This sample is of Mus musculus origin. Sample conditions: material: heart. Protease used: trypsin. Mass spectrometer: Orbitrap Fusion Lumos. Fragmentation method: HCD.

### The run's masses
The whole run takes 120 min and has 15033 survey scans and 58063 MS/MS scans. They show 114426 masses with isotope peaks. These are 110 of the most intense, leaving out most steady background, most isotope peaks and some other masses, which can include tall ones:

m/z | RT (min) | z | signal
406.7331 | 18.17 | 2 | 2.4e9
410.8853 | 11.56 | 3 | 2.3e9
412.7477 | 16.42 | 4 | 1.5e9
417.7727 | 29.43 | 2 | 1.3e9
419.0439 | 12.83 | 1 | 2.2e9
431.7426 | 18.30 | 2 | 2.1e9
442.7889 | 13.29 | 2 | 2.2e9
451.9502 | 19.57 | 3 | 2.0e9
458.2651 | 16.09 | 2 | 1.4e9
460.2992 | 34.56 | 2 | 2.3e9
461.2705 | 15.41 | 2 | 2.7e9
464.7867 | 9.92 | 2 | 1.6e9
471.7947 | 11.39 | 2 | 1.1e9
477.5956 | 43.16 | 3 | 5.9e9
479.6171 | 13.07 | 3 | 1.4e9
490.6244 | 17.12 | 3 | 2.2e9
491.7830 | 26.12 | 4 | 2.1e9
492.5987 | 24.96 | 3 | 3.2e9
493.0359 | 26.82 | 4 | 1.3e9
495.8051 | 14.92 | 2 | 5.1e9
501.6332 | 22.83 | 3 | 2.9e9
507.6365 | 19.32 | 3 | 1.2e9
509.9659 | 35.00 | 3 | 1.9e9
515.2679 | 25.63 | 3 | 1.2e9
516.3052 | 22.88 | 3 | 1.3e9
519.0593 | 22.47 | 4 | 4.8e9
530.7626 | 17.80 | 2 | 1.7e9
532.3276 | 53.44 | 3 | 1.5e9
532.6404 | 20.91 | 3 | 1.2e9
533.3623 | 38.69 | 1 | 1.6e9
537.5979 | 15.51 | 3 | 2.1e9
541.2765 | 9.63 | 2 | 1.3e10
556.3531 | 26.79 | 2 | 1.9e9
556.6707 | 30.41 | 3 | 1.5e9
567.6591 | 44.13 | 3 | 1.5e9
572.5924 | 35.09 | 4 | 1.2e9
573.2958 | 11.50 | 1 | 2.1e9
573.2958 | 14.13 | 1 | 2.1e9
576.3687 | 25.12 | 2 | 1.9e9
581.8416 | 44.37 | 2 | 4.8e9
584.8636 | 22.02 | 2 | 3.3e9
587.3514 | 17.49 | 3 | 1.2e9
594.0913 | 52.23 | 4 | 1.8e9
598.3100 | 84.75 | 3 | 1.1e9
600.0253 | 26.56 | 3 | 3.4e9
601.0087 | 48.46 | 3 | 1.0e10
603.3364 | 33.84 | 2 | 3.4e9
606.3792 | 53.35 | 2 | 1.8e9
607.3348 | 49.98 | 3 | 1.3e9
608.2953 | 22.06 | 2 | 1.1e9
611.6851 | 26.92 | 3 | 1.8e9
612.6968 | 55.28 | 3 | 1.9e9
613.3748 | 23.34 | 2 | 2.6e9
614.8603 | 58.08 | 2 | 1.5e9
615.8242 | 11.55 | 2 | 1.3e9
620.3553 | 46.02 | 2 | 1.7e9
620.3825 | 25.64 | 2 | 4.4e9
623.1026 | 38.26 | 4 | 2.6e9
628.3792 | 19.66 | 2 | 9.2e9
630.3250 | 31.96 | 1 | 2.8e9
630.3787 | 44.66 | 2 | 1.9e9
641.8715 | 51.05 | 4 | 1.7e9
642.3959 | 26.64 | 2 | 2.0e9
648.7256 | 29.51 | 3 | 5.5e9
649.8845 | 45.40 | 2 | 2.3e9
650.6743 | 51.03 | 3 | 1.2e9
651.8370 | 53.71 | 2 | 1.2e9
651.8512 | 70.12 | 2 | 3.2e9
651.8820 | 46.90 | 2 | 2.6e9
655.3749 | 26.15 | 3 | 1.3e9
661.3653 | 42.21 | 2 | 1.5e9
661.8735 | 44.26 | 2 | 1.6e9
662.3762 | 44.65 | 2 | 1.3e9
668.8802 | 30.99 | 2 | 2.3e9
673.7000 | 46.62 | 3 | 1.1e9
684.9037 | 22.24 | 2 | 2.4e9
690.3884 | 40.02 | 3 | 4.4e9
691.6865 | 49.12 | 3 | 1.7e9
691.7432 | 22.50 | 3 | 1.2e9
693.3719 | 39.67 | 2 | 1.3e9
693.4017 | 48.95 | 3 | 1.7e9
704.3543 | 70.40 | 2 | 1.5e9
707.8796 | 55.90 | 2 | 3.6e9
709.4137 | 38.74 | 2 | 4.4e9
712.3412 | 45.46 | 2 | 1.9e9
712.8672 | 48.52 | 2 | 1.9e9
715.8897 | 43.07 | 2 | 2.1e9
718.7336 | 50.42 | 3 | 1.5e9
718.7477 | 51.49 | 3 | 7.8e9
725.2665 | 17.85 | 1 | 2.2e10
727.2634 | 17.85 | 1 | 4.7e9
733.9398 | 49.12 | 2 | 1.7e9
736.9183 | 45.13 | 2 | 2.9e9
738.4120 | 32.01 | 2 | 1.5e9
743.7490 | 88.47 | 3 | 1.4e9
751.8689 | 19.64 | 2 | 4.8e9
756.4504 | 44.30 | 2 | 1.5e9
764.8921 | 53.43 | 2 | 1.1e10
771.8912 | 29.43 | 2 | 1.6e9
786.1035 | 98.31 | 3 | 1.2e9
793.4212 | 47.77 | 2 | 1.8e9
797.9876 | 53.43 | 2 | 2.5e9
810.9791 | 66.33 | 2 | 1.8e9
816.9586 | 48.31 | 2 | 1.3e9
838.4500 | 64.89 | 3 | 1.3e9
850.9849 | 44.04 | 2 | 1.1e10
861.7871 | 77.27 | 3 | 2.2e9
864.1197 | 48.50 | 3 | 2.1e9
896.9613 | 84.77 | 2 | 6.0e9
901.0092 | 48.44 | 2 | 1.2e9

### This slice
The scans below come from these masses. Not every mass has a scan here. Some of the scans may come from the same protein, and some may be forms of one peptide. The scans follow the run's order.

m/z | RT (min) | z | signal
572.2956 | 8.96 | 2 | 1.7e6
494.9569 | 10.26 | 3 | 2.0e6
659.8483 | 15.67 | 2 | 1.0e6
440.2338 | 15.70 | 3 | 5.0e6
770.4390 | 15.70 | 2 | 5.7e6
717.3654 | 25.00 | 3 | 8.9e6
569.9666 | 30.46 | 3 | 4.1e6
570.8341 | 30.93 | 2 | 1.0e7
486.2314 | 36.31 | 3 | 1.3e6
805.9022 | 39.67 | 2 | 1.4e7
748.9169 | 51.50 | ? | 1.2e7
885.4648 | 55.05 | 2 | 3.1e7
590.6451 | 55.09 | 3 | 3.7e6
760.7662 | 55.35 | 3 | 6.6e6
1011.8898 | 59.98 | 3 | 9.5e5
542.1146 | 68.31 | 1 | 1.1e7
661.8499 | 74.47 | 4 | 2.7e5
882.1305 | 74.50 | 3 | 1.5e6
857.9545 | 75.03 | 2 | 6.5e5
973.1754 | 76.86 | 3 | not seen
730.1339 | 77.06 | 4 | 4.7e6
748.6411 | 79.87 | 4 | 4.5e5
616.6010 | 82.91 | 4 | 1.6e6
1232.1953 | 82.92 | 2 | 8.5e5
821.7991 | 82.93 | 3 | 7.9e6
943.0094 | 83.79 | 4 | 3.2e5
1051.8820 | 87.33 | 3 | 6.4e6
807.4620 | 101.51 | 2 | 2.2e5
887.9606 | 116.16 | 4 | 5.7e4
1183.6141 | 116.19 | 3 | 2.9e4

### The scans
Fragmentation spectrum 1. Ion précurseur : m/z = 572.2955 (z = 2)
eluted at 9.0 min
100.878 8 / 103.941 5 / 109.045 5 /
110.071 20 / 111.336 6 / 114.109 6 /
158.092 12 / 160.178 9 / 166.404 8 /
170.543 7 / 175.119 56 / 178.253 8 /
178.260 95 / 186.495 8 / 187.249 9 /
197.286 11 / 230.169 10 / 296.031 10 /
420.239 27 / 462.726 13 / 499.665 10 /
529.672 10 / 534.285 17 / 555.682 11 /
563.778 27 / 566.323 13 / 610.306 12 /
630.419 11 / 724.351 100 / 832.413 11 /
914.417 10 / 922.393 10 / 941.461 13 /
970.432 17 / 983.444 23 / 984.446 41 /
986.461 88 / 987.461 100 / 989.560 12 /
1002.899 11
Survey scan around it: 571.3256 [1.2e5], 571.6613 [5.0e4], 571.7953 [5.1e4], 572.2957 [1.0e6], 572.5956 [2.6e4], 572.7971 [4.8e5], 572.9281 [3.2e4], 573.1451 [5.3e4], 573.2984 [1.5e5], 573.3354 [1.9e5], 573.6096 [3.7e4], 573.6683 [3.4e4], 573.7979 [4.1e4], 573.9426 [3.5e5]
What each peak is: 175.12 = y1 +R, 610.31 = y5, 724.35 = y6 +N, 420.24 = b1 +(+304.21)-D, 534.29 = b2 +N, 832.41 = b5 +PNS, 158.09 = y1-17, 563.78 = prec-17^2+, 110.07 = immonium H
ID: (+304.21)-DNPNSHR (85%)
Source protein: Laminin subunit beta-2 (Lamb2, Q61292)

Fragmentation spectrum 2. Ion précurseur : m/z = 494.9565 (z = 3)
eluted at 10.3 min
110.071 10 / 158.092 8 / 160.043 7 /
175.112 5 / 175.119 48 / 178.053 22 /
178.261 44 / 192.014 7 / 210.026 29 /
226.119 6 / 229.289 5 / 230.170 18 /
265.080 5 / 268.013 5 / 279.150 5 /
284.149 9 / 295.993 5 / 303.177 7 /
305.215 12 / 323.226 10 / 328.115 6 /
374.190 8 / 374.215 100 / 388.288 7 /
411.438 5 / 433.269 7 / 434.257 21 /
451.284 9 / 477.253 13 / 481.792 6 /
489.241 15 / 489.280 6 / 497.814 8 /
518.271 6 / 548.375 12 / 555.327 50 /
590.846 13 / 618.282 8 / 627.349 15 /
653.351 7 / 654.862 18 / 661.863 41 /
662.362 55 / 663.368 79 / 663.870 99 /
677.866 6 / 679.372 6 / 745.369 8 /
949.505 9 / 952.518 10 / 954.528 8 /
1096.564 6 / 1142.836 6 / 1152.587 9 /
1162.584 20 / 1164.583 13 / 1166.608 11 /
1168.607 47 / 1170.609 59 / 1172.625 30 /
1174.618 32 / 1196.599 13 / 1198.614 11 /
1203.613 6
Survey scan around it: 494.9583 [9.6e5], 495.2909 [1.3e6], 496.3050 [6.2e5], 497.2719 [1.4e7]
What each peak is: 175.12 = y1 +R, 303.18 = y2 +Q, 374.22 = y3 +A, 489.24 = y4 +D, 618.28 = y5 +E, 433.27 = b1 +(+304.21)-Q, 497.81 = b3^2+ +K(+304.21)E, 555.33 = b4^2+ +D, 590.85 = b5^2+ +A, 158.09 = y1-17, 489.28 = prec-17^3+, 305.22 = tag ion
ID: (+304.21)-QK(+304.21)EDAQR (99%)
Source protein: Intersectin-1 (Itsn1, Q9Z0R4)

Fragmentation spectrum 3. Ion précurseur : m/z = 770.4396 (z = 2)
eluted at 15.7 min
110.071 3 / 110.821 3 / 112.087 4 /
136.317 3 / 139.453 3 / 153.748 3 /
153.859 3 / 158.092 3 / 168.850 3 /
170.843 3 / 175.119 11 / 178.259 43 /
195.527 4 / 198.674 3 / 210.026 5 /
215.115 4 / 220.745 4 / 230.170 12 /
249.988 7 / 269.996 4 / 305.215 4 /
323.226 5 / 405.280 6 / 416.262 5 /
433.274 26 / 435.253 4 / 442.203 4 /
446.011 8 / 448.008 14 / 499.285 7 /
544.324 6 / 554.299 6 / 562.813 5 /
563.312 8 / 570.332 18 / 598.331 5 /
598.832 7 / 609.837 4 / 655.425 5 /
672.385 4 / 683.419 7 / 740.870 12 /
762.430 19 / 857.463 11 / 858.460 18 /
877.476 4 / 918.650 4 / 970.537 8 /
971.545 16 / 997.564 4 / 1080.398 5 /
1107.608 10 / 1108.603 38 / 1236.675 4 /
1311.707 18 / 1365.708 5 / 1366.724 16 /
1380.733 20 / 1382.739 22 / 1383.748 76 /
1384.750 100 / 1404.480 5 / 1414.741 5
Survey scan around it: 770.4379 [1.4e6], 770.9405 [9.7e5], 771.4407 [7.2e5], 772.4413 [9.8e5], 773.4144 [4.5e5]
What each peak is: 175.12 = y1 +R, 416.26 = y4 +ALG, 544.32 = y5 +Q, 672.39 = y6 +Q, 857.46 = y8 +AN, 970.54 = y9 +L, 1107.61 = y10 +H, 554.30 = y10^2+, 433.27 = b1 +(+304.21)-Q, 570.33 = b2 +H, 683.42 = b3 +L, 562.81 = b7^2+, 598.33 = b8^2+ +A, 158.09 = y1-17, 215.12 = y2-17, 405.28 = a1, 655.43 = a3, 442.20 = internal-ANQQ, 110.07 = immonium H, 112.09 = immonium R-17, 305.22 = tag ion, 598.83 = b8^2+ isotope
ID: (+304.21)-QHLANQQALGR (99%)
Source protein: Laminin subunit beta-2 (Lamb2, Q61292)

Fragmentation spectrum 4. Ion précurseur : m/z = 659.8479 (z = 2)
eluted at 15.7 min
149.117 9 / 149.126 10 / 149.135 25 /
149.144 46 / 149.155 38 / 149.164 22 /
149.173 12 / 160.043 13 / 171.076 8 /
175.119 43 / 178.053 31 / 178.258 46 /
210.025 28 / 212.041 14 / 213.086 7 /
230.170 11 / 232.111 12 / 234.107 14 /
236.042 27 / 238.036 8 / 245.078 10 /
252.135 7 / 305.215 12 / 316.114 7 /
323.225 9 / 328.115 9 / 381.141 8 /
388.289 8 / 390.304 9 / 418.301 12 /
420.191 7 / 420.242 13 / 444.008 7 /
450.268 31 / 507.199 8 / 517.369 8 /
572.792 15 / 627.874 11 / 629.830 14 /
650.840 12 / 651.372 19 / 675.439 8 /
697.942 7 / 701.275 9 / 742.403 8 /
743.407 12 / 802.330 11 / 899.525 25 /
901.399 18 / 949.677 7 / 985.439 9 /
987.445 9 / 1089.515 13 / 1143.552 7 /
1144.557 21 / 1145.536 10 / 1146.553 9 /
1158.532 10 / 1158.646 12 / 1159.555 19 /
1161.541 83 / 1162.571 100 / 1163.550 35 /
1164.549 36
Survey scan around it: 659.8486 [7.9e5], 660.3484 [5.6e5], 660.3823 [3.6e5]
What each peak is: 175.12 = y1 +R, 507.20 = y4 +GC(+57.02)D, 701.28 = y6 +GH, 802.33 = y7 +T, 901.40 = y8 +V, 418.30 = b1 +(+304.21)-L, 517.37 = b2 +V, 675.44 = b4 +TG, 572.79 = b8^2+, 390.30 = a1, 650.84 = prec-18^2+, 305.22 = tag ion
ID: (+304.21)-LVTGHGC(+57.02)DR (99%)
Source protein: Laminin subunit beta-2 (Lamb2, Q61292)

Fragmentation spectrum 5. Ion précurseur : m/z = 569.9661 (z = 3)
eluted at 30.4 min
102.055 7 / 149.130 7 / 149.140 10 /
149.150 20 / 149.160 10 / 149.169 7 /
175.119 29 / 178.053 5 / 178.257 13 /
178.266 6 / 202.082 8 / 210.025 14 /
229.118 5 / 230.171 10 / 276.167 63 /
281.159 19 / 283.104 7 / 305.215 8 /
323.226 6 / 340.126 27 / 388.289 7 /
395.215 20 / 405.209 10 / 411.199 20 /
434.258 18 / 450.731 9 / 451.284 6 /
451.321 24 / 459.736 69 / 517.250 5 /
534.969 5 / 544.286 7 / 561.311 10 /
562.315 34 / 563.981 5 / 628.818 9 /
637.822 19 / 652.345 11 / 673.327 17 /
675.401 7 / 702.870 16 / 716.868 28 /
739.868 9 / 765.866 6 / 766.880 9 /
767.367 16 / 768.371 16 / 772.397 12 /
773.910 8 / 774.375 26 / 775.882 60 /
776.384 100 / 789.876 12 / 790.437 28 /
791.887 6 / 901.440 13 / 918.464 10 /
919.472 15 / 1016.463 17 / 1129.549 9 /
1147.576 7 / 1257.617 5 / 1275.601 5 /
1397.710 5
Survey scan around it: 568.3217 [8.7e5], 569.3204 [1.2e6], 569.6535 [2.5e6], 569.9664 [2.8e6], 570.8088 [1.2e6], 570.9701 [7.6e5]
What each peak is: 175.12 = y1 +R, 276.17 = y2 +T, 405.21 = y3 +E, 561.31 = y4 +R, 281.16 = y4^2+, 395.22 = y6^2+ +VE, 918.46 = y7 +E, 459.74 = y7^2+, 517.25 = y8^2+ +D, 637.82 = y10^2+ +QL, 434.26 = b1 +(+304.21)-E, 562.32 = b2 +Q, 675.40 = b3 +L, 919.47 = b5 +DE, 1147.58 = b7 +VE, 652.35 = b8^2+ +R, 716.87 = b9^2+ +E, 544.29 = y4-17, 673.33 = y5-17, 772.40 = y6-17, 901.44 = y7-17, 450.73 = y7-18^2+, 1016.46 = y8-17, 1257.62 = y10-17, 628.82 = y10-18^2+, 229.12 = internal-LD, 102.06 = immonium E, 305.22 = tag ion
ID: (+304.21)-EQLDEVERETR (99%)
Source protein: Intersectin-1 (Itsn1, Q9Z0R4)

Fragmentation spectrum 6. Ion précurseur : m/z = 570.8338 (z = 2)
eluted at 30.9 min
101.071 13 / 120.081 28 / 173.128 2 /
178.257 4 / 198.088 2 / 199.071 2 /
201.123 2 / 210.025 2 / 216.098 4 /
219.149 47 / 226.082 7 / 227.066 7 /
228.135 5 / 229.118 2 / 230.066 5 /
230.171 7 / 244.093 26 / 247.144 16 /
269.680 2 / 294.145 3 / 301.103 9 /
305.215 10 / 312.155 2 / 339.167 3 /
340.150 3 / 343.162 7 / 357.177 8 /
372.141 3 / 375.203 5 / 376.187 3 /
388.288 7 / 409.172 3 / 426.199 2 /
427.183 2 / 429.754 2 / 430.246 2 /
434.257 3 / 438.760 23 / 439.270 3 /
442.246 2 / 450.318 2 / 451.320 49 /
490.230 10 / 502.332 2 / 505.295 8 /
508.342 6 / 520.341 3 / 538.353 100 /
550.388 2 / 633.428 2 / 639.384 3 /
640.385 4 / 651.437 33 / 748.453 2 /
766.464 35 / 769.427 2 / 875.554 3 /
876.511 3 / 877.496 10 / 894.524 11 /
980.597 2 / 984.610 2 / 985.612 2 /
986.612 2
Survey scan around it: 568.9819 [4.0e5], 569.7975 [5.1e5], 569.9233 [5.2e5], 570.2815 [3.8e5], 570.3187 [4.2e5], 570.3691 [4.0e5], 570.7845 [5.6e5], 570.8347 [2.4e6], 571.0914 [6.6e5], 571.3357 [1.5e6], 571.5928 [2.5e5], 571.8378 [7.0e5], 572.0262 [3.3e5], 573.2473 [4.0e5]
What each peak is: 451.32 = y1 +K(+304.21), 538.35 = y2 +S, 651.44 = y3 +L, 766.46 = y4 +D, 894.52 = y5 +Q, 247.14 = b2 +FV, 375.20 = b3 +Q, 490.23 = b4 +D, 520.34 = y2-18, 633.43 = y3-18, 748.45 = y4-18, 876.51 = y5-18, 877.50 = y5-17, 438.76 = y5-18^2+, 219.15 = a2, 173.13 = internal-LS-28, 201.12 = internal-LS, 216.10 = internal-QD-28, 228.14 = internal-VQ, 229.12 = internal-DL, 244.09 = internal-QD, 343.16 = internal-VQD, 357.18 = internal-QDL, 101.07 = immonium Q, 120.08 = immonium F, 305.22 = tag ion
ID: FVQDLSK(+304.21) (98%)
Source protein: UTP--glucose-1-phosphate uridylyltransferase (Ugp2, Q91ZJ5)

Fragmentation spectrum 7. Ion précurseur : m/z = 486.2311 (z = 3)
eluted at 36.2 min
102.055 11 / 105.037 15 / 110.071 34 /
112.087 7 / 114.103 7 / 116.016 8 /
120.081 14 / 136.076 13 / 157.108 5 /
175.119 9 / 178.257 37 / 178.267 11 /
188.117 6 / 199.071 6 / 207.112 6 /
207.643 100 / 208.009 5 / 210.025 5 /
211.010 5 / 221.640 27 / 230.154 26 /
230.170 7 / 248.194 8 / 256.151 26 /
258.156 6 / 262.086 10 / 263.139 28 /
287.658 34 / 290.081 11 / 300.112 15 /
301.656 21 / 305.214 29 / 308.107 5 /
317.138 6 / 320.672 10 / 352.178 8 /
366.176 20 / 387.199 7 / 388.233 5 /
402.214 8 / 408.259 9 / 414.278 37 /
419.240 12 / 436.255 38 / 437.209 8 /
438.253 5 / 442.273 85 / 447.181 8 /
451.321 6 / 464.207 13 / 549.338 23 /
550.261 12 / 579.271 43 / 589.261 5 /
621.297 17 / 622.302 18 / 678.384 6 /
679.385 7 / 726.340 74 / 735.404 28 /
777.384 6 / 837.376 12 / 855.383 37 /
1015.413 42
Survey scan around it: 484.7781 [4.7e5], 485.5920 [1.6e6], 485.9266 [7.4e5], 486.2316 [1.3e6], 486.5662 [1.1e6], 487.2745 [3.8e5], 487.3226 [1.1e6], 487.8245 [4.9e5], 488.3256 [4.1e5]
What each peak is: 263.14 = y2 +PF, 419.24 = y3 +R, 579.27 = y4 +C(+57.02), 726.34 = y5 +F, 855.38 = y6 +E, 1015.41 = y7 +C(+57.02), 442.27 = b1 +(+304.21)-H, 221.64 = b1^2+, 301.66 = b2^2+ +C(+57.02), 366.18 = b3^2+ +E, 402.21 = y3-17, 837.38 = y6-18, 589.26 = b6-17^2+, 414.28 = a1, 262.09 = internal-C(+57.02)E-28, 290.08 = internal-C(+57.02)E, 308.11 = internal-FC(+57.02), 317.14 = internal-C(+57.02)R, 464.21 = internal-FC(+57.02)R, 102.06 = immonium E, 110.07 = immonium H, 112.09 = immonium R-17, 120.08 = immonium F, 305.21 = tag ion
ID: (+304.21)-HC(+57.02)EFC(+57.02)RPF (99%)
Source protein: Laminin subunit beta-2 (Lamb2, Q61292)

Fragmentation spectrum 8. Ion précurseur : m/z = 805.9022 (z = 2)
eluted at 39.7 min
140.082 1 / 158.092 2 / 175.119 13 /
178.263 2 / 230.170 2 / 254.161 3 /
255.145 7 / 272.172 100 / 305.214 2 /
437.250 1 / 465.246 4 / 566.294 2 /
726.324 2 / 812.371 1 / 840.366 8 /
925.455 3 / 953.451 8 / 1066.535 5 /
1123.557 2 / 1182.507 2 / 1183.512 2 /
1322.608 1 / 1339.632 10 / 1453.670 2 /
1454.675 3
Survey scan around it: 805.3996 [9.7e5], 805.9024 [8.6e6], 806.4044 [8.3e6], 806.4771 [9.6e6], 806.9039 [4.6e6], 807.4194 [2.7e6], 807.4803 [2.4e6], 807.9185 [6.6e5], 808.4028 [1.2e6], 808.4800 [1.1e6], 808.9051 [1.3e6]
What each peak is: 175.12 = y1 +R, 272.17 = y2 +P, 465.25 = b1 +(+304.21)-C(+57.02), 566.29 = b2 +T, 726.32 = b3 +C(+57.02), 840.37 = b4 +N, 953.45 = b5 +L, 1066.54 = b6 +L, 1123.56 = b7 +G, 1339.63 = b9 +TD, 158.09 = y1-17, 254.16 = y2-18, 255.15 = y2-17, 1322.61 = b9-17, 437.25 = a1, 812.37 = a4, 925.46 = a5, 305.21 = tag ion
ID: (+304.21)-C(+57.02)TC(+57.02)NLLGTDPR (99%)
Source protein: Laminin subunit beta-2 (Lamb2, Q61292)

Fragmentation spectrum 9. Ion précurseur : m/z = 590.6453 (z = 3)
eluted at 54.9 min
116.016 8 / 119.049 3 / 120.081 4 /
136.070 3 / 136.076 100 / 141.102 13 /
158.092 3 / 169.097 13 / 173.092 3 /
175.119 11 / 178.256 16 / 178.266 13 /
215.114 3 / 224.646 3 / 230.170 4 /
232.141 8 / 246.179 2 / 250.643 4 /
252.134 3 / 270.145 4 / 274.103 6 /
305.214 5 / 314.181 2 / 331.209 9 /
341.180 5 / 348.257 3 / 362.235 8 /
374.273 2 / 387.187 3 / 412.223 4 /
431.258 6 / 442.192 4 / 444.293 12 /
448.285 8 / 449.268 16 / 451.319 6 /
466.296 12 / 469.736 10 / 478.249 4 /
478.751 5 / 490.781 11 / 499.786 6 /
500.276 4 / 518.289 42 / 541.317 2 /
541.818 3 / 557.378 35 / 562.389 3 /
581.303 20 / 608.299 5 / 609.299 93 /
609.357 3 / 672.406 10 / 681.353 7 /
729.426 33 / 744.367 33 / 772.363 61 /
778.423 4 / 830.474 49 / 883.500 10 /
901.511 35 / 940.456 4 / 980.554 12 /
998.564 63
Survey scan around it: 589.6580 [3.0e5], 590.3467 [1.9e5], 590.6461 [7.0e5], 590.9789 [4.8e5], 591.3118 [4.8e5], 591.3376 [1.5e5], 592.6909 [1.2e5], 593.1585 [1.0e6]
What each peak is: 175.12 = y1 +R, 232.14 = y2 +G, 331.21 = y3 +V, 444.29 = y4 +L, 557.38 = y5 +L, 672.41 = y6 +D, 729.43 = y7 +G, 830.47 = y8 +T, 901.51 = y9 +A, 998.56 = y10 +P, 499.79 = y10^2+, 362.24 = b1 +(+304.21)-G, 449.27 = b2 +S, 609.30 = b3 +C(+57.02), 772.36 = b4 +Y, 940.46 = b6 +PA, 158.09 = y1-17, 215.11 = y2-17, 314.18 = y3-17, 883.50 = y9-18, 980.55 = y10-18, 490.78 = y10-18^2+, 431.26 = b2-18, 581.30 = a3, 744.37 = a4, 141.10 = internal-PA-28, 169.10 = internal-PA, 173.09 = internal-AT, 252.13 = internal-PAT-18, 270.15 = internal-PAT, 274.10 = internal-TGD, 387.19 = internal-TGDL, 442.19 = internal-PATGD, 136.08 = immonium Y, 305.21 = tag ion
ID: (+304.21)-GSC(+57.02)YPATGDLLVGR (99%)
Source protein: Laminin subunit beta-2 (Lamb2, Q61292)

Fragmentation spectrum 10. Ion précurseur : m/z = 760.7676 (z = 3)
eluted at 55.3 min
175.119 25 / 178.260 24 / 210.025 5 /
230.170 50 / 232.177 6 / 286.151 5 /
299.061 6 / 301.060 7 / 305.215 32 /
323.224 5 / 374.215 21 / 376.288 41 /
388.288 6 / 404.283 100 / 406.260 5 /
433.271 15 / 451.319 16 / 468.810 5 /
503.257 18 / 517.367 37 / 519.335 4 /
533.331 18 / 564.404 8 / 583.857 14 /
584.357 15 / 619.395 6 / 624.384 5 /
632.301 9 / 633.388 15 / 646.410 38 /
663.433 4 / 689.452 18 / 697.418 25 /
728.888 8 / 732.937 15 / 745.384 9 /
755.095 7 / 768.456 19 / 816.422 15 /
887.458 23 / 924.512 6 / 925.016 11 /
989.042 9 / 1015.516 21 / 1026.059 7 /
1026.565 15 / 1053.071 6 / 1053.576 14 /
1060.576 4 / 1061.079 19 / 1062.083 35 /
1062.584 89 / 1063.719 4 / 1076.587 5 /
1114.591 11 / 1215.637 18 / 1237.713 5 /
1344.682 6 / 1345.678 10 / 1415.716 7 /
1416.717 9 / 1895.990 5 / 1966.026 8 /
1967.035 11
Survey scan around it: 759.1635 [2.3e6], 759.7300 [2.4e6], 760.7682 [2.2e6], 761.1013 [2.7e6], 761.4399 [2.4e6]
What each peak is: 175.12 = y1 +R, 374.22 = y3 +AQ, 503.26 = y4 +E, 632.30 = y5 +E, 745.38 = y6 +L, 816.42 = y7 +A, 887.46 = y8 +A, 1015.52 = y9 +Q, 1114.59 = y10 +V, 1215.64 = y11 +T, 1344.68 = y12 +E, 1415.72 = y13 +A, 924.51 = y14^2+ +K(+304.21), 433.27 = b1 +(+304.21)-Q, 468.81 = b3^2+ +K(+304.21)A, 533.33 = b4^2+ +E, 583.86 = b5^2+ +T, 633.39 = b6^2+ +V, 697.42 = b7^2+ +Q, 732.94 = b8^2+ +A, 768.46 = b9^2+ +A, 286.15 = y2-17, 624.38 = b6-18^2+, 755.10 = prec-17^3+, 305.22 = tag ion, 584.36 = b5^2+ isotope, 925.02 = y14^2+ isotope, 1416.72 = y13 isotope
ID: (+304.21)-QK(+304.21)AETVQAALEEAQR (99%)
Source protein: Laminin subunit beta-2 (Lamb2, Q61292)

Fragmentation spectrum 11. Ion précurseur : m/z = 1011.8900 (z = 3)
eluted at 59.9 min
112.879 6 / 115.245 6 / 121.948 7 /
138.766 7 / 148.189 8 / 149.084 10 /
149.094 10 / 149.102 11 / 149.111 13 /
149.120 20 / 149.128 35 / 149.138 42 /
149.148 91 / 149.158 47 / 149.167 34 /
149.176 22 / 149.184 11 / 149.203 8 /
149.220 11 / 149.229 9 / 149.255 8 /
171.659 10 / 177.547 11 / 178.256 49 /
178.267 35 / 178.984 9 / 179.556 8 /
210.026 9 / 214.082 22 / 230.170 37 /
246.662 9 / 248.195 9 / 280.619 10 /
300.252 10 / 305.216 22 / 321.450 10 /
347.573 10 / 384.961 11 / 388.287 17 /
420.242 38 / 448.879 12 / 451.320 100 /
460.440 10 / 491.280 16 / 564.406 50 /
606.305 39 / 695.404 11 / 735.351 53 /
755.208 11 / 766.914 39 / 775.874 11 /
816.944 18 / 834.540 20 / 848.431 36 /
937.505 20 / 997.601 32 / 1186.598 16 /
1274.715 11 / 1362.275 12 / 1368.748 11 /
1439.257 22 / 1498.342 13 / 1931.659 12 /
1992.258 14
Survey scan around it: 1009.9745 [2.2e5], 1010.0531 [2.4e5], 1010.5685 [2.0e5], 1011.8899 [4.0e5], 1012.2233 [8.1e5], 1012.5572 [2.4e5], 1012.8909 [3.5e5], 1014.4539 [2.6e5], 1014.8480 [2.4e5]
What each peak is: 451.32 = y1 +K(+304.21), 564.41 = y2 +L, 834.54 = y5 +GNV, 997.60 = y6 +Y, 1274.72 = y8 +NY, 420.24 = b1 +(+304.21)-D, 491.28 = b2 +A, 606.31 = b3 +D, 735.35 = b4 +E, 848.43 = b5 +I, 766.91 = b8^2+ +HK(+304.21)D, 937.51 = b11^2+ +VQN, 305.22 = tag ion
ID: (+304.21)-DADEIHK(+304.21)DVQNYYGNVLK(+304.21) (99%)
Source protein: Arsenite methyltransferase (As3mt, Q91WU5)

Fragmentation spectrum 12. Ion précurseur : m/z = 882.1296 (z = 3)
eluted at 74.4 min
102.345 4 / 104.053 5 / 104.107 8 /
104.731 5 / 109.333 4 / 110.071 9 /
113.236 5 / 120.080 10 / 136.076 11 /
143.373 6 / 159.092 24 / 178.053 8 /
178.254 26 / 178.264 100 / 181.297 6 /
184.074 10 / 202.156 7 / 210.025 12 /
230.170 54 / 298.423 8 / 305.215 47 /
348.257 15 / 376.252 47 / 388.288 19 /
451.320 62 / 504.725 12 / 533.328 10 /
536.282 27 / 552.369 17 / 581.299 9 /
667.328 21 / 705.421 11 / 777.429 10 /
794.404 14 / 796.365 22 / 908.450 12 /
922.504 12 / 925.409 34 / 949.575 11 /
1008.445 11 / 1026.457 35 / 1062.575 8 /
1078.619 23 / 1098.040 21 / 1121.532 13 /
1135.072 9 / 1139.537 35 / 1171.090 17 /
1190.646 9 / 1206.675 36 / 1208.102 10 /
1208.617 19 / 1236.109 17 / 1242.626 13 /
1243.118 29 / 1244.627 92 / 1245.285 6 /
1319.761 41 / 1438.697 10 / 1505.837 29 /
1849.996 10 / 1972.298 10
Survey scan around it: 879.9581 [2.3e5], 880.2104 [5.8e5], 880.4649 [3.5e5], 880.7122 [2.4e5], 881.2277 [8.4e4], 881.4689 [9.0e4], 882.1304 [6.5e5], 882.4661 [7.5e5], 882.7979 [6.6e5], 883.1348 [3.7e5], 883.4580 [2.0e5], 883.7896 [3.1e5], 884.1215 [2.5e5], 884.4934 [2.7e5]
What each peak is: 451.32 = y1 +K(+304.21), 949.58 = y5, 1078.62 = y6 +E, 1206.68 = y7 +Q, 1319.76 = y8 +L, 1505.84 = y9 +W, 1135.07 = y15^2+, 376.25 = b1 +(+304.21)-A, 536.28 = b2 +C(+57.02), 667.33 = b3 +M, 796.37 = b4 +E, 925.41 = b5 +E, 1026.46 = b6 +T, 1139.54 = b7 +L, 1438.70 = b9 +WL, 705.42 = y3-17, 1008.45 = b6-18, 1121.53 = b7-18, 348.26 = a1, 104.05 = immonium M, 159.09 = immonium W, 305.22 = tag ion
ID: (+304.21)-AC(+57.02)MEETLWLQENIRDK(+304.21) (99%)
Source protein: Integrin alpha-6 (Itga6, Q61739)

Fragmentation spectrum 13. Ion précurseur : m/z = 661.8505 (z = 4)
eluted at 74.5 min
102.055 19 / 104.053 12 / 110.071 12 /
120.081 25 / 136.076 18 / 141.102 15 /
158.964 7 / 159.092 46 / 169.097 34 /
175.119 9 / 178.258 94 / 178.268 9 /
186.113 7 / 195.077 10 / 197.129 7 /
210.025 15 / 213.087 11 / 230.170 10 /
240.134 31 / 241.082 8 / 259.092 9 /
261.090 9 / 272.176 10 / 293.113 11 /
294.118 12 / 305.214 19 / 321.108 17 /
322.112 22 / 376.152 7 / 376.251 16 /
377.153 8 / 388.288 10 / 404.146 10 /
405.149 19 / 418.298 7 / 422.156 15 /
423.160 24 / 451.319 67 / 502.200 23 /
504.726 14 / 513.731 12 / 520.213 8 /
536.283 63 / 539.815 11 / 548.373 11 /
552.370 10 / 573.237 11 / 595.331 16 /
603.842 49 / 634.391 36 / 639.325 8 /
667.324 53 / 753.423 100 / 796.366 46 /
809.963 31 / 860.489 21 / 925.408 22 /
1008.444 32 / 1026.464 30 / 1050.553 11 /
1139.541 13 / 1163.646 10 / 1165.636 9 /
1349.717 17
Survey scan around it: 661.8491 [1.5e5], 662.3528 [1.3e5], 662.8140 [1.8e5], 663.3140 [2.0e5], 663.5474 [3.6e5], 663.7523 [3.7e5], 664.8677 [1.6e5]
Same neutral mass as scan 12, in a different charge state and at about the same time. Recurring here: scan 12's b1, b2, b3, b4, b5, b6, b7 and y1.
What each peak is: 451.32 = y1 +K(+304.21), 539.82 = y6^2+, 603.84 = y7^2+ +Q, 753.42 = y9^2+ +WL, 809.96 = y10^2+ +L, 860.49 = y11^2+ +T, 376.25 = b1 +(+304.21)-A, 536.28 = b2 +C(+57.02), 667.32 = b3 +M, 796.37 = b4 +E, 925.41 = b5 +E, 1026.46 = b6 +T, 1139.54 = b7 +L, 595.33 = y7-17^2+, 1008.44 = b6-18, 639.33 = a3, 241.08 = internal-EE-18, 259.09 = internal-EE, 261.09 = internal-ME, 102.06 = immonium E, 104.05 = immonium M, 159.09 = immonium W, 305.21 = tag ion
ID: (+304.21)-AC(+57.02)MEETLWLQENIRDK(+304.21) (99%)
Source protein: Integrin alpha-6 (Itga6, Q61739)

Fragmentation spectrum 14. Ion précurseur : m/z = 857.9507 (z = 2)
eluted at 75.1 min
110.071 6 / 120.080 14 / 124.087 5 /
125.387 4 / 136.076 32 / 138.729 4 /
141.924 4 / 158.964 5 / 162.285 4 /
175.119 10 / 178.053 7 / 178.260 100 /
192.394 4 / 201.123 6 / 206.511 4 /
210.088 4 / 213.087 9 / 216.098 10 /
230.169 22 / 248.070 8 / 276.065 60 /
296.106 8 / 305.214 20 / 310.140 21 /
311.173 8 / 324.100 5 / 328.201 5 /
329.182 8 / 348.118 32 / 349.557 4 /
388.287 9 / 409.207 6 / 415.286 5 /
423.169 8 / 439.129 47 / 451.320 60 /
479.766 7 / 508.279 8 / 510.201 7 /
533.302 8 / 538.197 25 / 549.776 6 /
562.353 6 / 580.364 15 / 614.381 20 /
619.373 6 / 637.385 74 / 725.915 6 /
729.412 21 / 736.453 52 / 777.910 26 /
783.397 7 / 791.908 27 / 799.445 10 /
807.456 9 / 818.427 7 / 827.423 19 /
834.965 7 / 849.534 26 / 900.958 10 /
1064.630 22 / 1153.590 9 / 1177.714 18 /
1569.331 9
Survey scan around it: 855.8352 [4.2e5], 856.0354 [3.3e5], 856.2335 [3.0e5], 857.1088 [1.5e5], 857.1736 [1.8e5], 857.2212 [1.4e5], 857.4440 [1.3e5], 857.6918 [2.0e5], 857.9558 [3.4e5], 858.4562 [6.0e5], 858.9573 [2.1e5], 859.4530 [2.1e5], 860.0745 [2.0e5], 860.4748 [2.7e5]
What each peak is: 451.32 = y1 +K(+304.21), 580.36 = y2 +E, 637.39 = y3 +G, 736.45 = y4 +V, 849.53 = y5 +L, 1064.63 = y7 +SQ, 1177.71 = y8 +L, 276.07 = b2 +DC(+57.02), 439.13 = b3 +Y, 538.20 = b4 +V, 562.35 = y2-18, 619.37 = y3-18, 248.07 = a2, 510.20 = a4, 201.12 = internal-LS, 216.10 = internal-SQ, 296.11 = internal-C(+57.02)Y-28, 311.17 = internal-LSQ-18, 324.10 = internal-C(+57.02)Y, 329.18 = internal-LSQ, 423.17 = internal-C(+57.02)YV, 136.08 = immonium Y, 305.21 = tag ion
ID: DC(+57.02)YVLSQLVGEK(+304.21) (90%)
Source protein: Arsenite methyltransferase (As3mt, Q91WU5)

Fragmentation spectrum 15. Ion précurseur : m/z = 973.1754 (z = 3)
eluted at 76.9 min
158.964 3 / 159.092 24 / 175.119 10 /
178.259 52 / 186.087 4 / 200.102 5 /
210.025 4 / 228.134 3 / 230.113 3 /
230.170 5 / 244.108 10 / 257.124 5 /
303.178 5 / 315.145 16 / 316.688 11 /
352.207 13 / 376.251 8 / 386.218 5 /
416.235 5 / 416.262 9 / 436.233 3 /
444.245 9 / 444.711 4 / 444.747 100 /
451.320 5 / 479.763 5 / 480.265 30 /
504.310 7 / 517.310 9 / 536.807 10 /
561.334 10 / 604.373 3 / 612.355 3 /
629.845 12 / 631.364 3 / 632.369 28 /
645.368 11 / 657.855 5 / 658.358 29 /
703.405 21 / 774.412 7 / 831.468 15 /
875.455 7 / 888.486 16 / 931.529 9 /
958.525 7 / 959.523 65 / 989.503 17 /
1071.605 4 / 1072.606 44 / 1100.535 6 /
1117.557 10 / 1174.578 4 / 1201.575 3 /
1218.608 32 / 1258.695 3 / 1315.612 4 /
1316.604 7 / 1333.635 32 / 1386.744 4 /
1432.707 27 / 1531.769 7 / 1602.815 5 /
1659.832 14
What each peak is: 175.12 = y1 +R, 303.18 = y2 +Q, 416.26 = y3 +L, 517.31 = y4 +T, 645.37 = y5 +Q, 774.41 = y6 +E, 875.46 = y7 +T, 989.50 = y8 +N, 1117.56 = y9 +Q, 1218.61 = y10 +T, 1333.64 = y11 +D, 1432.71 = y12 +V, 1531.77 = y13 +V, 1602.82 = y14 +A, 1659.83 = y15 +G, 376.25 = b1 +(+304.21)-A, 504.31 = b2 +Q, 561.33 = b3 +G, 632.37 = b4 +A, 703.41 = b5 +A, 831.47 = b6 +Q, 888.49 = b7 +G, 959.52 = b8 +A, 1072.61 = b9 +I, 1258.70 = b10 +W, 1386.74 = b12 +GA, 1100.54 = y9-17, 1201.58 = y10-17, 1315.61 = y11-18, 1316.60 = y11-17, 604.37 = a4, 931.53 = a8, 186.09 = internal-QG, 200.10 = internal-AQ, 228.13 = internal-GAV, 230.11 = internal-TQ, 244.11 = internal-WG, 257.12 = internal-QGA, 315.15 = internal-WGA, 159.09 = immonium W
ID: (+304.21)-AQGAAQGAIWGAVVDTQNTEQTLQR (99%)
Source protein: Laminin subunit beta-2 (Lamb2, Q61292)

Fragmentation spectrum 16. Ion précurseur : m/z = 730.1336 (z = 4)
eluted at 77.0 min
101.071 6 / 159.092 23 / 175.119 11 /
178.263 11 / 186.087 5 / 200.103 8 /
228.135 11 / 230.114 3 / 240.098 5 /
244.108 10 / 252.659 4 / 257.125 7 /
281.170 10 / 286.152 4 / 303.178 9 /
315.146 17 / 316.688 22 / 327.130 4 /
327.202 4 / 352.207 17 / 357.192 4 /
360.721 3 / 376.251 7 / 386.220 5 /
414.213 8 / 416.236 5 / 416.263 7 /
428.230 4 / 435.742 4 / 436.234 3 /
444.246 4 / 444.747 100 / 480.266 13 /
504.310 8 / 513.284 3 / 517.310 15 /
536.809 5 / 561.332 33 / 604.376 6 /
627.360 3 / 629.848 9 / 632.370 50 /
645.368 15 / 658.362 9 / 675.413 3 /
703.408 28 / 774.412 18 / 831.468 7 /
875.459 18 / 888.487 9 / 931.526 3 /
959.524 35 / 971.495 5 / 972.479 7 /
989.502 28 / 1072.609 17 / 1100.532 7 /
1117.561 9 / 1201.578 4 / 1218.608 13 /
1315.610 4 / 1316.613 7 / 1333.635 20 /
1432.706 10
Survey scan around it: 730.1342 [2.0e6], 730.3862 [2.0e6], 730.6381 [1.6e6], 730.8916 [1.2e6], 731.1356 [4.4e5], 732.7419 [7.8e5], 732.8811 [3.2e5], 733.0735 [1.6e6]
Same neutral mass as scan 15, at another charge and at about the same time. The peaks in common include that scan's y5, y6, y7, y8, y9, y10, y11 and y12.
What each peak is: 175.12 = y1 +R, 303.18 = y2 +Q, 416.26 = y3 +L, 517.31 = y4 +T, 645.37 = y5 +Q, 774.41 = y6 +E, 875.46 = y7 +T, 989.50 = y8 +N, 1117.56 = y9 +Q, 1218.61 = y10 +T, 1333.64 = y11 +D, 1432.71 = y12 +V, 376.25 = b1 +(+304.21)-A, 504.31 = b2 +Q, 561.33 = b3 +G, 632.37 = b4 +A, 703.41 = b5 +A, 831.47 = b6 +Q, 888.49 = b7 +G, 959.52 = b8 +A, 1072.61 = b9 +I, 286.15 = y2-17, 627.36 = y5-18, 971.50 = y8-18, 972.48 = y8-17, 1100.53 = y9-17, 1201.58 = y10-17, 1316.61 = y11-17, 604.38 = a4, 675.41 = a5, 931.53 = a8, 186.09 = internal-QG, 200.10 = internal-AQ, 228.14 = internal-GAV, 230.11 = internal-TQ, 244.11 = internal-WG, 257.13 = internal-QGA, 315.15 = internal-WGA, 327.20 = internal-GAVV, 357.19 = internal-IWG, 414.21 = internal-WGAV, 428.23 = internal-GAIW, 101.07 = immonium Q, 159.09 = immonium W
ID: (+304.21)-AQGAAQGAIWGAVVDTQNTEQTLQR (99%)
Source protein: Laminin subunit beta-2 (Lamb2, Q61292)

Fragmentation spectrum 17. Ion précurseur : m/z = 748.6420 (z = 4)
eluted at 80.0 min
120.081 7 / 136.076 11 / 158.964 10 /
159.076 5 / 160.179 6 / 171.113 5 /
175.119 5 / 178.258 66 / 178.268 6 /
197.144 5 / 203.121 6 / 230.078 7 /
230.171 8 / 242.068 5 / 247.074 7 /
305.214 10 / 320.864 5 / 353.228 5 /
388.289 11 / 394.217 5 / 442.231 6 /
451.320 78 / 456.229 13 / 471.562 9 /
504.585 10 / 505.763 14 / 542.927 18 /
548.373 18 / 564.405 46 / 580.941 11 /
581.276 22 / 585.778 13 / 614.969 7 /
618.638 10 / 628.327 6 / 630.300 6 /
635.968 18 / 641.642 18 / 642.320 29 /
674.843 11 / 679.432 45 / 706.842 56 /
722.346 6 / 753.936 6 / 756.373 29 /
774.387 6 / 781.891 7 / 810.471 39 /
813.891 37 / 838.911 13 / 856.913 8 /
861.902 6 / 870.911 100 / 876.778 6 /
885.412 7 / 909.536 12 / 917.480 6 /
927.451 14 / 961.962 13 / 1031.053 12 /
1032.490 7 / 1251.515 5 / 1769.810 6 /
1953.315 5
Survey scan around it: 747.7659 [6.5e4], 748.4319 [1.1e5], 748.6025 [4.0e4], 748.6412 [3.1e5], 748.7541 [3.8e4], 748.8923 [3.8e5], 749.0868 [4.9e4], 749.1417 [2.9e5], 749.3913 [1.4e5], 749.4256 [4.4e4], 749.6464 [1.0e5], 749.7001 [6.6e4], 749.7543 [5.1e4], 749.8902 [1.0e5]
What each peak is: 451.32 = y1 +K(+304.21), 564.41 = y2 +L, 679.43 = y3 +D, 810.47 = y4 +M, 909.54 = y5 +V, 774.39 = b5, 456.23 = b6^2+ +H, 505.76 = b7^2+ +V, 585.78 = b8^2+ +C(+57.02), 642.32 = b9^2+ +I, 706.84 = b10^2+ +E, 471.56 = b10^3+, 756.37 = b11^2+ +V, 504.59 = b11^3+, 813.89 = b12^2+ +D, 542.93 = b12^3+, 870.91 = b13^2+ +N, 580.94 = b13^3+, 927.45 = b14^2+ +I, 618.64 = b14^3+, 861.90 = b13-18^2+, 961.96 = b15-18^2+, 159.08 = internal-SA, 171.11 = internal-AV, 230.08 = internal-DN, 247.07 = internal-MD, 442.23 = internal-VDNI, 305.21 = tag ion, 581.28 = b13^3+ isotope
ID: (+304.21)-AGGM(+15.99)HHVC(+57.02)IEVDNISAAVMDLK(+304.21) (99%)
Source protein: Methylmalonyl-CoA epimerase, mitochondrial (Mcee, Q9D1I5)

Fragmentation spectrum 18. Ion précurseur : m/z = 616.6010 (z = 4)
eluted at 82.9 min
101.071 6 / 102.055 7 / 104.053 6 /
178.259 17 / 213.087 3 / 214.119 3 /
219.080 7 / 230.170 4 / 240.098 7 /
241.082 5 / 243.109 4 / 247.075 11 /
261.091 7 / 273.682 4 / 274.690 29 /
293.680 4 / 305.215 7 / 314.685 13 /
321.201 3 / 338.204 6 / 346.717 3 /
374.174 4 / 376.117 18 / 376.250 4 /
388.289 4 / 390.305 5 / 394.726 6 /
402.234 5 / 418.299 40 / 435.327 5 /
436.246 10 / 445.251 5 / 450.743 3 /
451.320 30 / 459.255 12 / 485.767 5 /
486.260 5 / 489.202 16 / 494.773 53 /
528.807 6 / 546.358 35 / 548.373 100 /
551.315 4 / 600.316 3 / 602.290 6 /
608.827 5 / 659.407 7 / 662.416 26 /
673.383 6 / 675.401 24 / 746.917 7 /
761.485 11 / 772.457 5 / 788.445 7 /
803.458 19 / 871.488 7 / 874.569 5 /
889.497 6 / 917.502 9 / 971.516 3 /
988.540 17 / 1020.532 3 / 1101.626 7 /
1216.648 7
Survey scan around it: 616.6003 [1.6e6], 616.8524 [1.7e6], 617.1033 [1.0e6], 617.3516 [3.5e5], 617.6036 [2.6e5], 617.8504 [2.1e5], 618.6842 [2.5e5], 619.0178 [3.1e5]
What each peak is: 451.32 = y1 +K(+304.21), 548.37 = y2 +P, 274.69 = y2^2+, 662.42 = y3 +N, 761.49 = y4 +V, 874.57 = y5 +I, 418.30 = b1 +(+304.21)-L, 546.36 = b2 +Q, 675.40 = b3 +E, 803.46 = b4 +Q, 917.50 = b5 +N, 988.54 = b6 +A, 1101.63 = b7 +I, 1216.65 = b8 +D, 971.52 = b6-17, 390.31 = a1, 214.12 = internal-VN, 219.08 = internal-DM-28, 243.11 = internal-QN, 247.08 = internal-DM, 261.09 = internal-ME, 374.17 = internal-MEI, 376.12 = internal-DME, 489.20 = internal-IDME, 101.07 = immonium Q, 102.06 = immonium E, 104.05 = immonium M, 305.22 = tag ion
ID: (+304.21)-LQEQNAIDMEIIVNPK(+304.21) (99%)
Source protein: UTP--glucose-1-phosphate uridylyltransferase (Ugp2, Q91ZJ5)

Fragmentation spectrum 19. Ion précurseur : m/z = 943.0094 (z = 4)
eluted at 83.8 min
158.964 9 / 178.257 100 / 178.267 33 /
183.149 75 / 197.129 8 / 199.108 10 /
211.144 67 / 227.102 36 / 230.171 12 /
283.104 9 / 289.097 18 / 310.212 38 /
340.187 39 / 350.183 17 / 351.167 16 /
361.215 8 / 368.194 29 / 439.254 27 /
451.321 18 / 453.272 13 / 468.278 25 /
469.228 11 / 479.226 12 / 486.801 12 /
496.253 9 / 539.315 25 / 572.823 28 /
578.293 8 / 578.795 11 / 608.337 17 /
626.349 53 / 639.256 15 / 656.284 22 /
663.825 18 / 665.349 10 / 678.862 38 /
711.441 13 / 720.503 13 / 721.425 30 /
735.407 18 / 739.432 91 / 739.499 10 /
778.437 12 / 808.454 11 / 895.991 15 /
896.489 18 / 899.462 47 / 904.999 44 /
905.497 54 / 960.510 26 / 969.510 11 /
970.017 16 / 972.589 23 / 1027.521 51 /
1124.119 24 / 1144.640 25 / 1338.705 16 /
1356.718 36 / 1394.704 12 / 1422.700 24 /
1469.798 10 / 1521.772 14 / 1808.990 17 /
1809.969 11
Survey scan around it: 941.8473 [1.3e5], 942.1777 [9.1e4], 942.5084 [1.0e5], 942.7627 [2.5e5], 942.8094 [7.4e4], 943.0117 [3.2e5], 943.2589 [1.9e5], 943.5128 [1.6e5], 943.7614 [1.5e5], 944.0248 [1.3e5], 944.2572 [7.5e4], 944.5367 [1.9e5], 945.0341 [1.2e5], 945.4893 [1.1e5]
What each peak is: -
ID: unassigned

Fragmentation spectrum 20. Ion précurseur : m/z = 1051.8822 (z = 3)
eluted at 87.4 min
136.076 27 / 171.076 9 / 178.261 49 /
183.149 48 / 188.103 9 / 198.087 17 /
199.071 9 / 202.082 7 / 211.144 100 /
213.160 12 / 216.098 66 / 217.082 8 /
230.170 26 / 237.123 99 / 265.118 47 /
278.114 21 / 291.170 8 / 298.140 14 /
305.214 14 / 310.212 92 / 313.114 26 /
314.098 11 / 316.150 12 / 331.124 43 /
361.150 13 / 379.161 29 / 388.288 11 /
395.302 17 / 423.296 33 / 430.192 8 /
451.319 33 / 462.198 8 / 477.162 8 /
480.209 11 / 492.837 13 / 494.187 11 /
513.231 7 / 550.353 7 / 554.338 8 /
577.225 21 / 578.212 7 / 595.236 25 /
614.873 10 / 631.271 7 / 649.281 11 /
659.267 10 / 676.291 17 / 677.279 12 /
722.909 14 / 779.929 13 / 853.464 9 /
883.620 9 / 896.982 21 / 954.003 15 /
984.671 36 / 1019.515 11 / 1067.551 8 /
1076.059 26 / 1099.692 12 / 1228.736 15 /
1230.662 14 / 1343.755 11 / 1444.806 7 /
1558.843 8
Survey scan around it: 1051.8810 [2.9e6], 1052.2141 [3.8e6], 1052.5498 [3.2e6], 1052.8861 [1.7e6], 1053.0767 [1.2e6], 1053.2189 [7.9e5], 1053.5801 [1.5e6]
What each peak is: 451.32 = y1 +K(+304.21), 883.62 = y2 +K(+304.21), 984.67 = y3 +T, 492.84 = y3^2+, 1099.69 = y4 +D, 550.35 = y4^2+, 1228.74 = y5 +E, 614.87 = y5^2+, 1343.76 = y6 +D, 1444.81 = y7 +T, 722.91 = y7^2+, 1558.84 = y8 +N, 779.93 = y8^2+, 853.46 = y9^2+ +F, 896.98 = y10^2+ +S, 954.00 = y11^2+ +N, 1019.52 = y12^2+ +M, 1076.06 = y13^2+ +L, 1230.66 = y16^2+ +PLV, 265.12 = b2 +TY, 379.16 = b3 +N, 480.21 = b4 +T, 595.24 = b5 +D, 1067.55 = y13-17^2+, 361.15 = b3-18, 462.20 = b4-18, 577.23 = b5-18, 578.21 = b5-17, 676.29 = b6-18, 677.28 = b6-17, 237.12 = a2, 183.15 = internal-PL-28, 188.10 = internal-NT-28, 198.09 = internal-NT-18, 199.07 = internal-TD-18, 202.08 = internal-NS, 211.14 = internal-PL, 213.16 = internal-LV, 216.10 = internal-NT, 217.08 = internal-TD, 278.11 = internal-YN, 298.14 = internal-TDV-18, 310.21 = internal-VPL, 313.11 = internal-NTD-18, 316.15 = internal-TDV, 331.12 = internal-NTD, 423.30 = internal-PLVL, 430.19 = internal-NTDV, 494.19 = internal-YNTD, 554.34 = internal-PLVLM, 136.08 = immonium Y, 305.21 = tag ion
ID: TYNTDVPLVLMNSFNTDEDTK(+304.21)K(+304.21) (99%)
Source protein: UTP--glucose-1-phosphate uridylyltransferase (Ugp2, Q91ZJ5)

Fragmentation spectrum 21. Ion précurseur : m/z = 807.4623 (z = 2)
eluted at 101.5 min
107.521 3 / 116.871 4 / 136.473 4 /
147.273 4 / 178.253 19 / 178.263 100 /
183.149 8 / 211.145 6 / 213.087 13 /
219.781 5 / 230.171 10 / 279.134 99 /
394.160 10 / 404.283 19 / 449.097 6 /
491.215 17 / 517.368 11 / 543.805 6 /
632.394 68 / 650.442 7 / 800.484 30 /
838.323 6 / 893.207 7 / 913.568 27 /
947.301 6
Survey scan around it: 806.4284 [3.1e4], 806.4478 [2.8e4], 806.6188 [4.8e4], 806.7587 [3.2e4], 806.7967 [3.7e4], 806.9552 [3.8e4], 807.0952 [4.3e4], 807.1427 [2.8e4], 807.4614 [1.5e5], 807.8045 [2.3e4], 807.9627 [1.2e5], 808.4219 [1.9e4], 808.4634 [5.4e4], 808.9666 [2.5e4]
What each peak is: 279.13 = y2 +PY, 394.16 = y3 +D, 491.22 = y4 +P, 404.28 = b1 +(+304.21)-V, 517.37 = b2 +L, 632.39 = b3 +D, 800.48 = b5 +PA, 913.57 = b6 +I, 183.15 = internal-IP-28, 211.15 = internal-IP, 213.09 = internal-DP
ID: (+304.21)-VLDPAIPIPDPY (99%)
Source protein: Laminin subunit beta-2 (Lamb2, Q61292)

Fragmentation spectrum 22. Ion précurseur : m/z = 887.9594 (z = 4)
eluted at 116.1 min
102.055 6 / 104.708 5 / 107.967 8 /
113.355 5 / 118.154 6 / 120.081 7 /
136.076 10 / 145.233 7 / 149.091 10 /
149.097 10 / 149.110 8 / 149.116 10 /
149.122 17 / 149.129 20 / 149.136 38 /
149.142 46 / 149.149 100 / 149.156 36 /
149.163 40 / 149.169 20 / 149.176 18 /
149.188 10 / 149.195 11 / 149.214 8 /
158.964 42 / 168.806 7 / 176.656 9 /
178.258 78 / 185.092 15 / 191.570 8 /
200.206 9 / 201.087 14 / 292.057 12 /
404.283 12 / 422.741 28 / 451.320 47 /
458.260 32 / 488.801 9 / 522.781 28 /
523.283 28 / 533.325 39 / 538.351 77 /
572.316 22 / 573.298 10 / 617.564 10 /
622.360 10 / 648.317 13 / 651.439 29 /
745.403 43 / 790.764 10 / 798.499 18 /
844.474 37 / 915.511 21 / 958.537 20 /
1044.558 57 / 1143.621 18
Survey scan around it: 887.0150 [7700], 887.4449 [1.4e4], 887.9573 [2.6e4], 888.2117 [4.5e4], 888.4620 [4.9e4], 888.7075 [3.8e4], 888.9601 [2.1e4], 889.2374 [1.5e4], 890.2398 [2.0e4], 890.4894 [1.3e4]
What each peak is: 451.32 = y1 +K(+304.21), 538.35 = y2 +S, 651.44 = y3 +L, 798.50 = y4 +F, 958.54 = y5 +C(+57.02), 404.28 = b1 +(+304.21)-V, 533.33 = b2 +E, 745.40 = b4 +PD, 844.47 = b5 +V, 915.51 = b6 +A, 1044.56 = b7 +E, 1143.62 = b8 +V, 102.06 = immonium E, 120.08 = immonium F, 136.08 = immonium Y
ID: (+304.21)-VEPDVAEVVGYQWLSPSEATEC(+57.02)FLSK(+304.21) (90%)
Source protein: Acyl-coenzyme A diphosphatase NUDT19 (Nudt19, P11930)

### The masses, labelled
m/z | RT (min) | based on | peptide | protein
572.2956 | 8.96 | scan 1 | (+304.21)-DNPNSHR | Lamb2
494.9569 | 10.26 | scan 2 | (+304.21)-QK(+304.21)EDAQR | Itsn1
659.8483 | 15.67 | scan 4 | (+304.21)-LVTGHGC(+57.02)DR | Lamb2
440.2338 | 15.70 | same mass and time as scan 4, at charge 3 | (+304.21)-LVTGHGC(+57.02)DR | Lamb2
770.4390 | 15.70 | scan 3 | (+304.21)-QHLANQQALGR | Lamb2
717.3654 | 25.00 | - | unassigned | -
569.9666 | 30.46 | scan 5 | (+304.21)-EQLDEVERETR | Itsn1
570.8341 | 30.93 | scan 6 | FVQDLSK(+304.21) | Ugp2
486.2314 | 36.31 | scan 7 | (+304.21)-HC(+57.02)EFC(+57.02)RPF | Lamb2
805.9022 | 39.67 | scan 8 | (+304.21)-C(+57.02)TC(+57.02)NLLGTDPR | Lamb2
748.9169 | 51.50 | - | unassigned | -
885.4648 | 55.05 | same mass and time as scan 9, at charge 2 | (+304.21)-GSC(+57.02)YPATGDLLVGR | Lamb2
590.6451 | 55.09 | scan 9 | (+304.21)-GSC(+57.02)YPATGDLLVGR | Lamb2
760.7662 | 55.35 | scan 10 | (+304.21)-QK(+304.21)AETVQAALEEAQR | Lamb2
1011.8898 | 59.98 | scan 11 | (+304.21)-DADEIHK(+304.21)DVQNYYGNVLK(+304.21) | As3mt
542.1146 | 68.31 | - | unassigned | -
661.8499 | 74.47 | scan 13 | (+304.21)-AC(+57.02)MEETLWLQENIRDK(+304.21) | Itga6
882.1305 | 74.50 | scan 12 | (+304.21)-AC(+57.02)MEETLWLQENIRDK(+304.21) | Itga6
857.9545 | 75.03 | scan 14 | DC(+57.02)YVLSQLVGEK(+304.21) | As3mt
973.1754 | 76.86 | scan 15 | (+304.21)-AQGAAQGAIWGAVVDTQNTEQTLQR | Lamb2
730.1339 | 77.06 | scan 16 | (+304.21)-AQGAAQGAIWGAVVDTQNTEQTLQR | Lamb2
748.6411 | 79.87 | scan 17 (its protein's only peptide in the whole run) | (+304.21)-AGGM(+15.99)HHVC(+57.02)IEVDNISAAVMDLK(+304.21) | Mcee (rests on one peptide)
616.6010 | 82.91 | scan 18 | (+304.21)-LQEQNAIDMEIIVNPK(+304.21) | Ugp2
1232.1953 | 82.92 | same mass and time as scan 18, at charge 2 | (+304.21)-LQEQNAIDMEIIVNPK(+304.21) | Ugp2
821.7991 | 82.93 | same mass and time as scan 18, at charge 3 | (+304.21)-LQEQNAIDMEIIVNPK(+304.21) | Ugp2
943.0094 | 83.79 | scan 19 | unassigned | -
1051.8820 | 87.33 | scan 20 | TYNTDVPLVLMNSFNTDEDTK(+304.21)K(+304.21) | Ugp2
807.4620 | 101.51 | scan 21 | (+304.21)-VLDPAIPIPDPY | Lamb2
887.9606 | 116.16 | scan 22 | (+304.21)-VEPDVAEVVGYQWLSPSEATEC(+57.02)FLSK(+304.21) | Nudt19
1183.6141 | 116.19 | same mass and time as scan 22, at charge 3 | (+304.21)-VEPDVAEVVGYQWLSPSEATEC(+57.02)FLSK(+304.21) | Nudt19

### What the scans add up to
- Scans 1, 3, 4, 7, 8, 9, 10, 15, 16 and 21: 9 peptides of Laminin subunit beta-2 (Lamb2, Q61292). These scans cover residues 48-61, 104-110, 224-235, 388-395, 499-507, 1039-1049, 1383-1393 and 1603-1642 of its 1799 residues.
- Scans 2 and 5: 2 peptides of Intersectin-1 (Itsn1, Q9Z0R4). These scans cover residues 583-593 and 644-650 of its 1714 residues.
- Scans 6, 18 and 20: 3 peptides of UTP--glucose-1-phosphate uridylyltransferase (Ugp2, Q91ZJ5). These scans cover residues 4-10, 152-173 and 342-357 of its 508 residues.
- Scans 11 and 14: 2 peptides of Arsenite methyltransferase (As3mt, Q91WU5). These scans cover residues 6-23 and 85-96 of its 376 residues.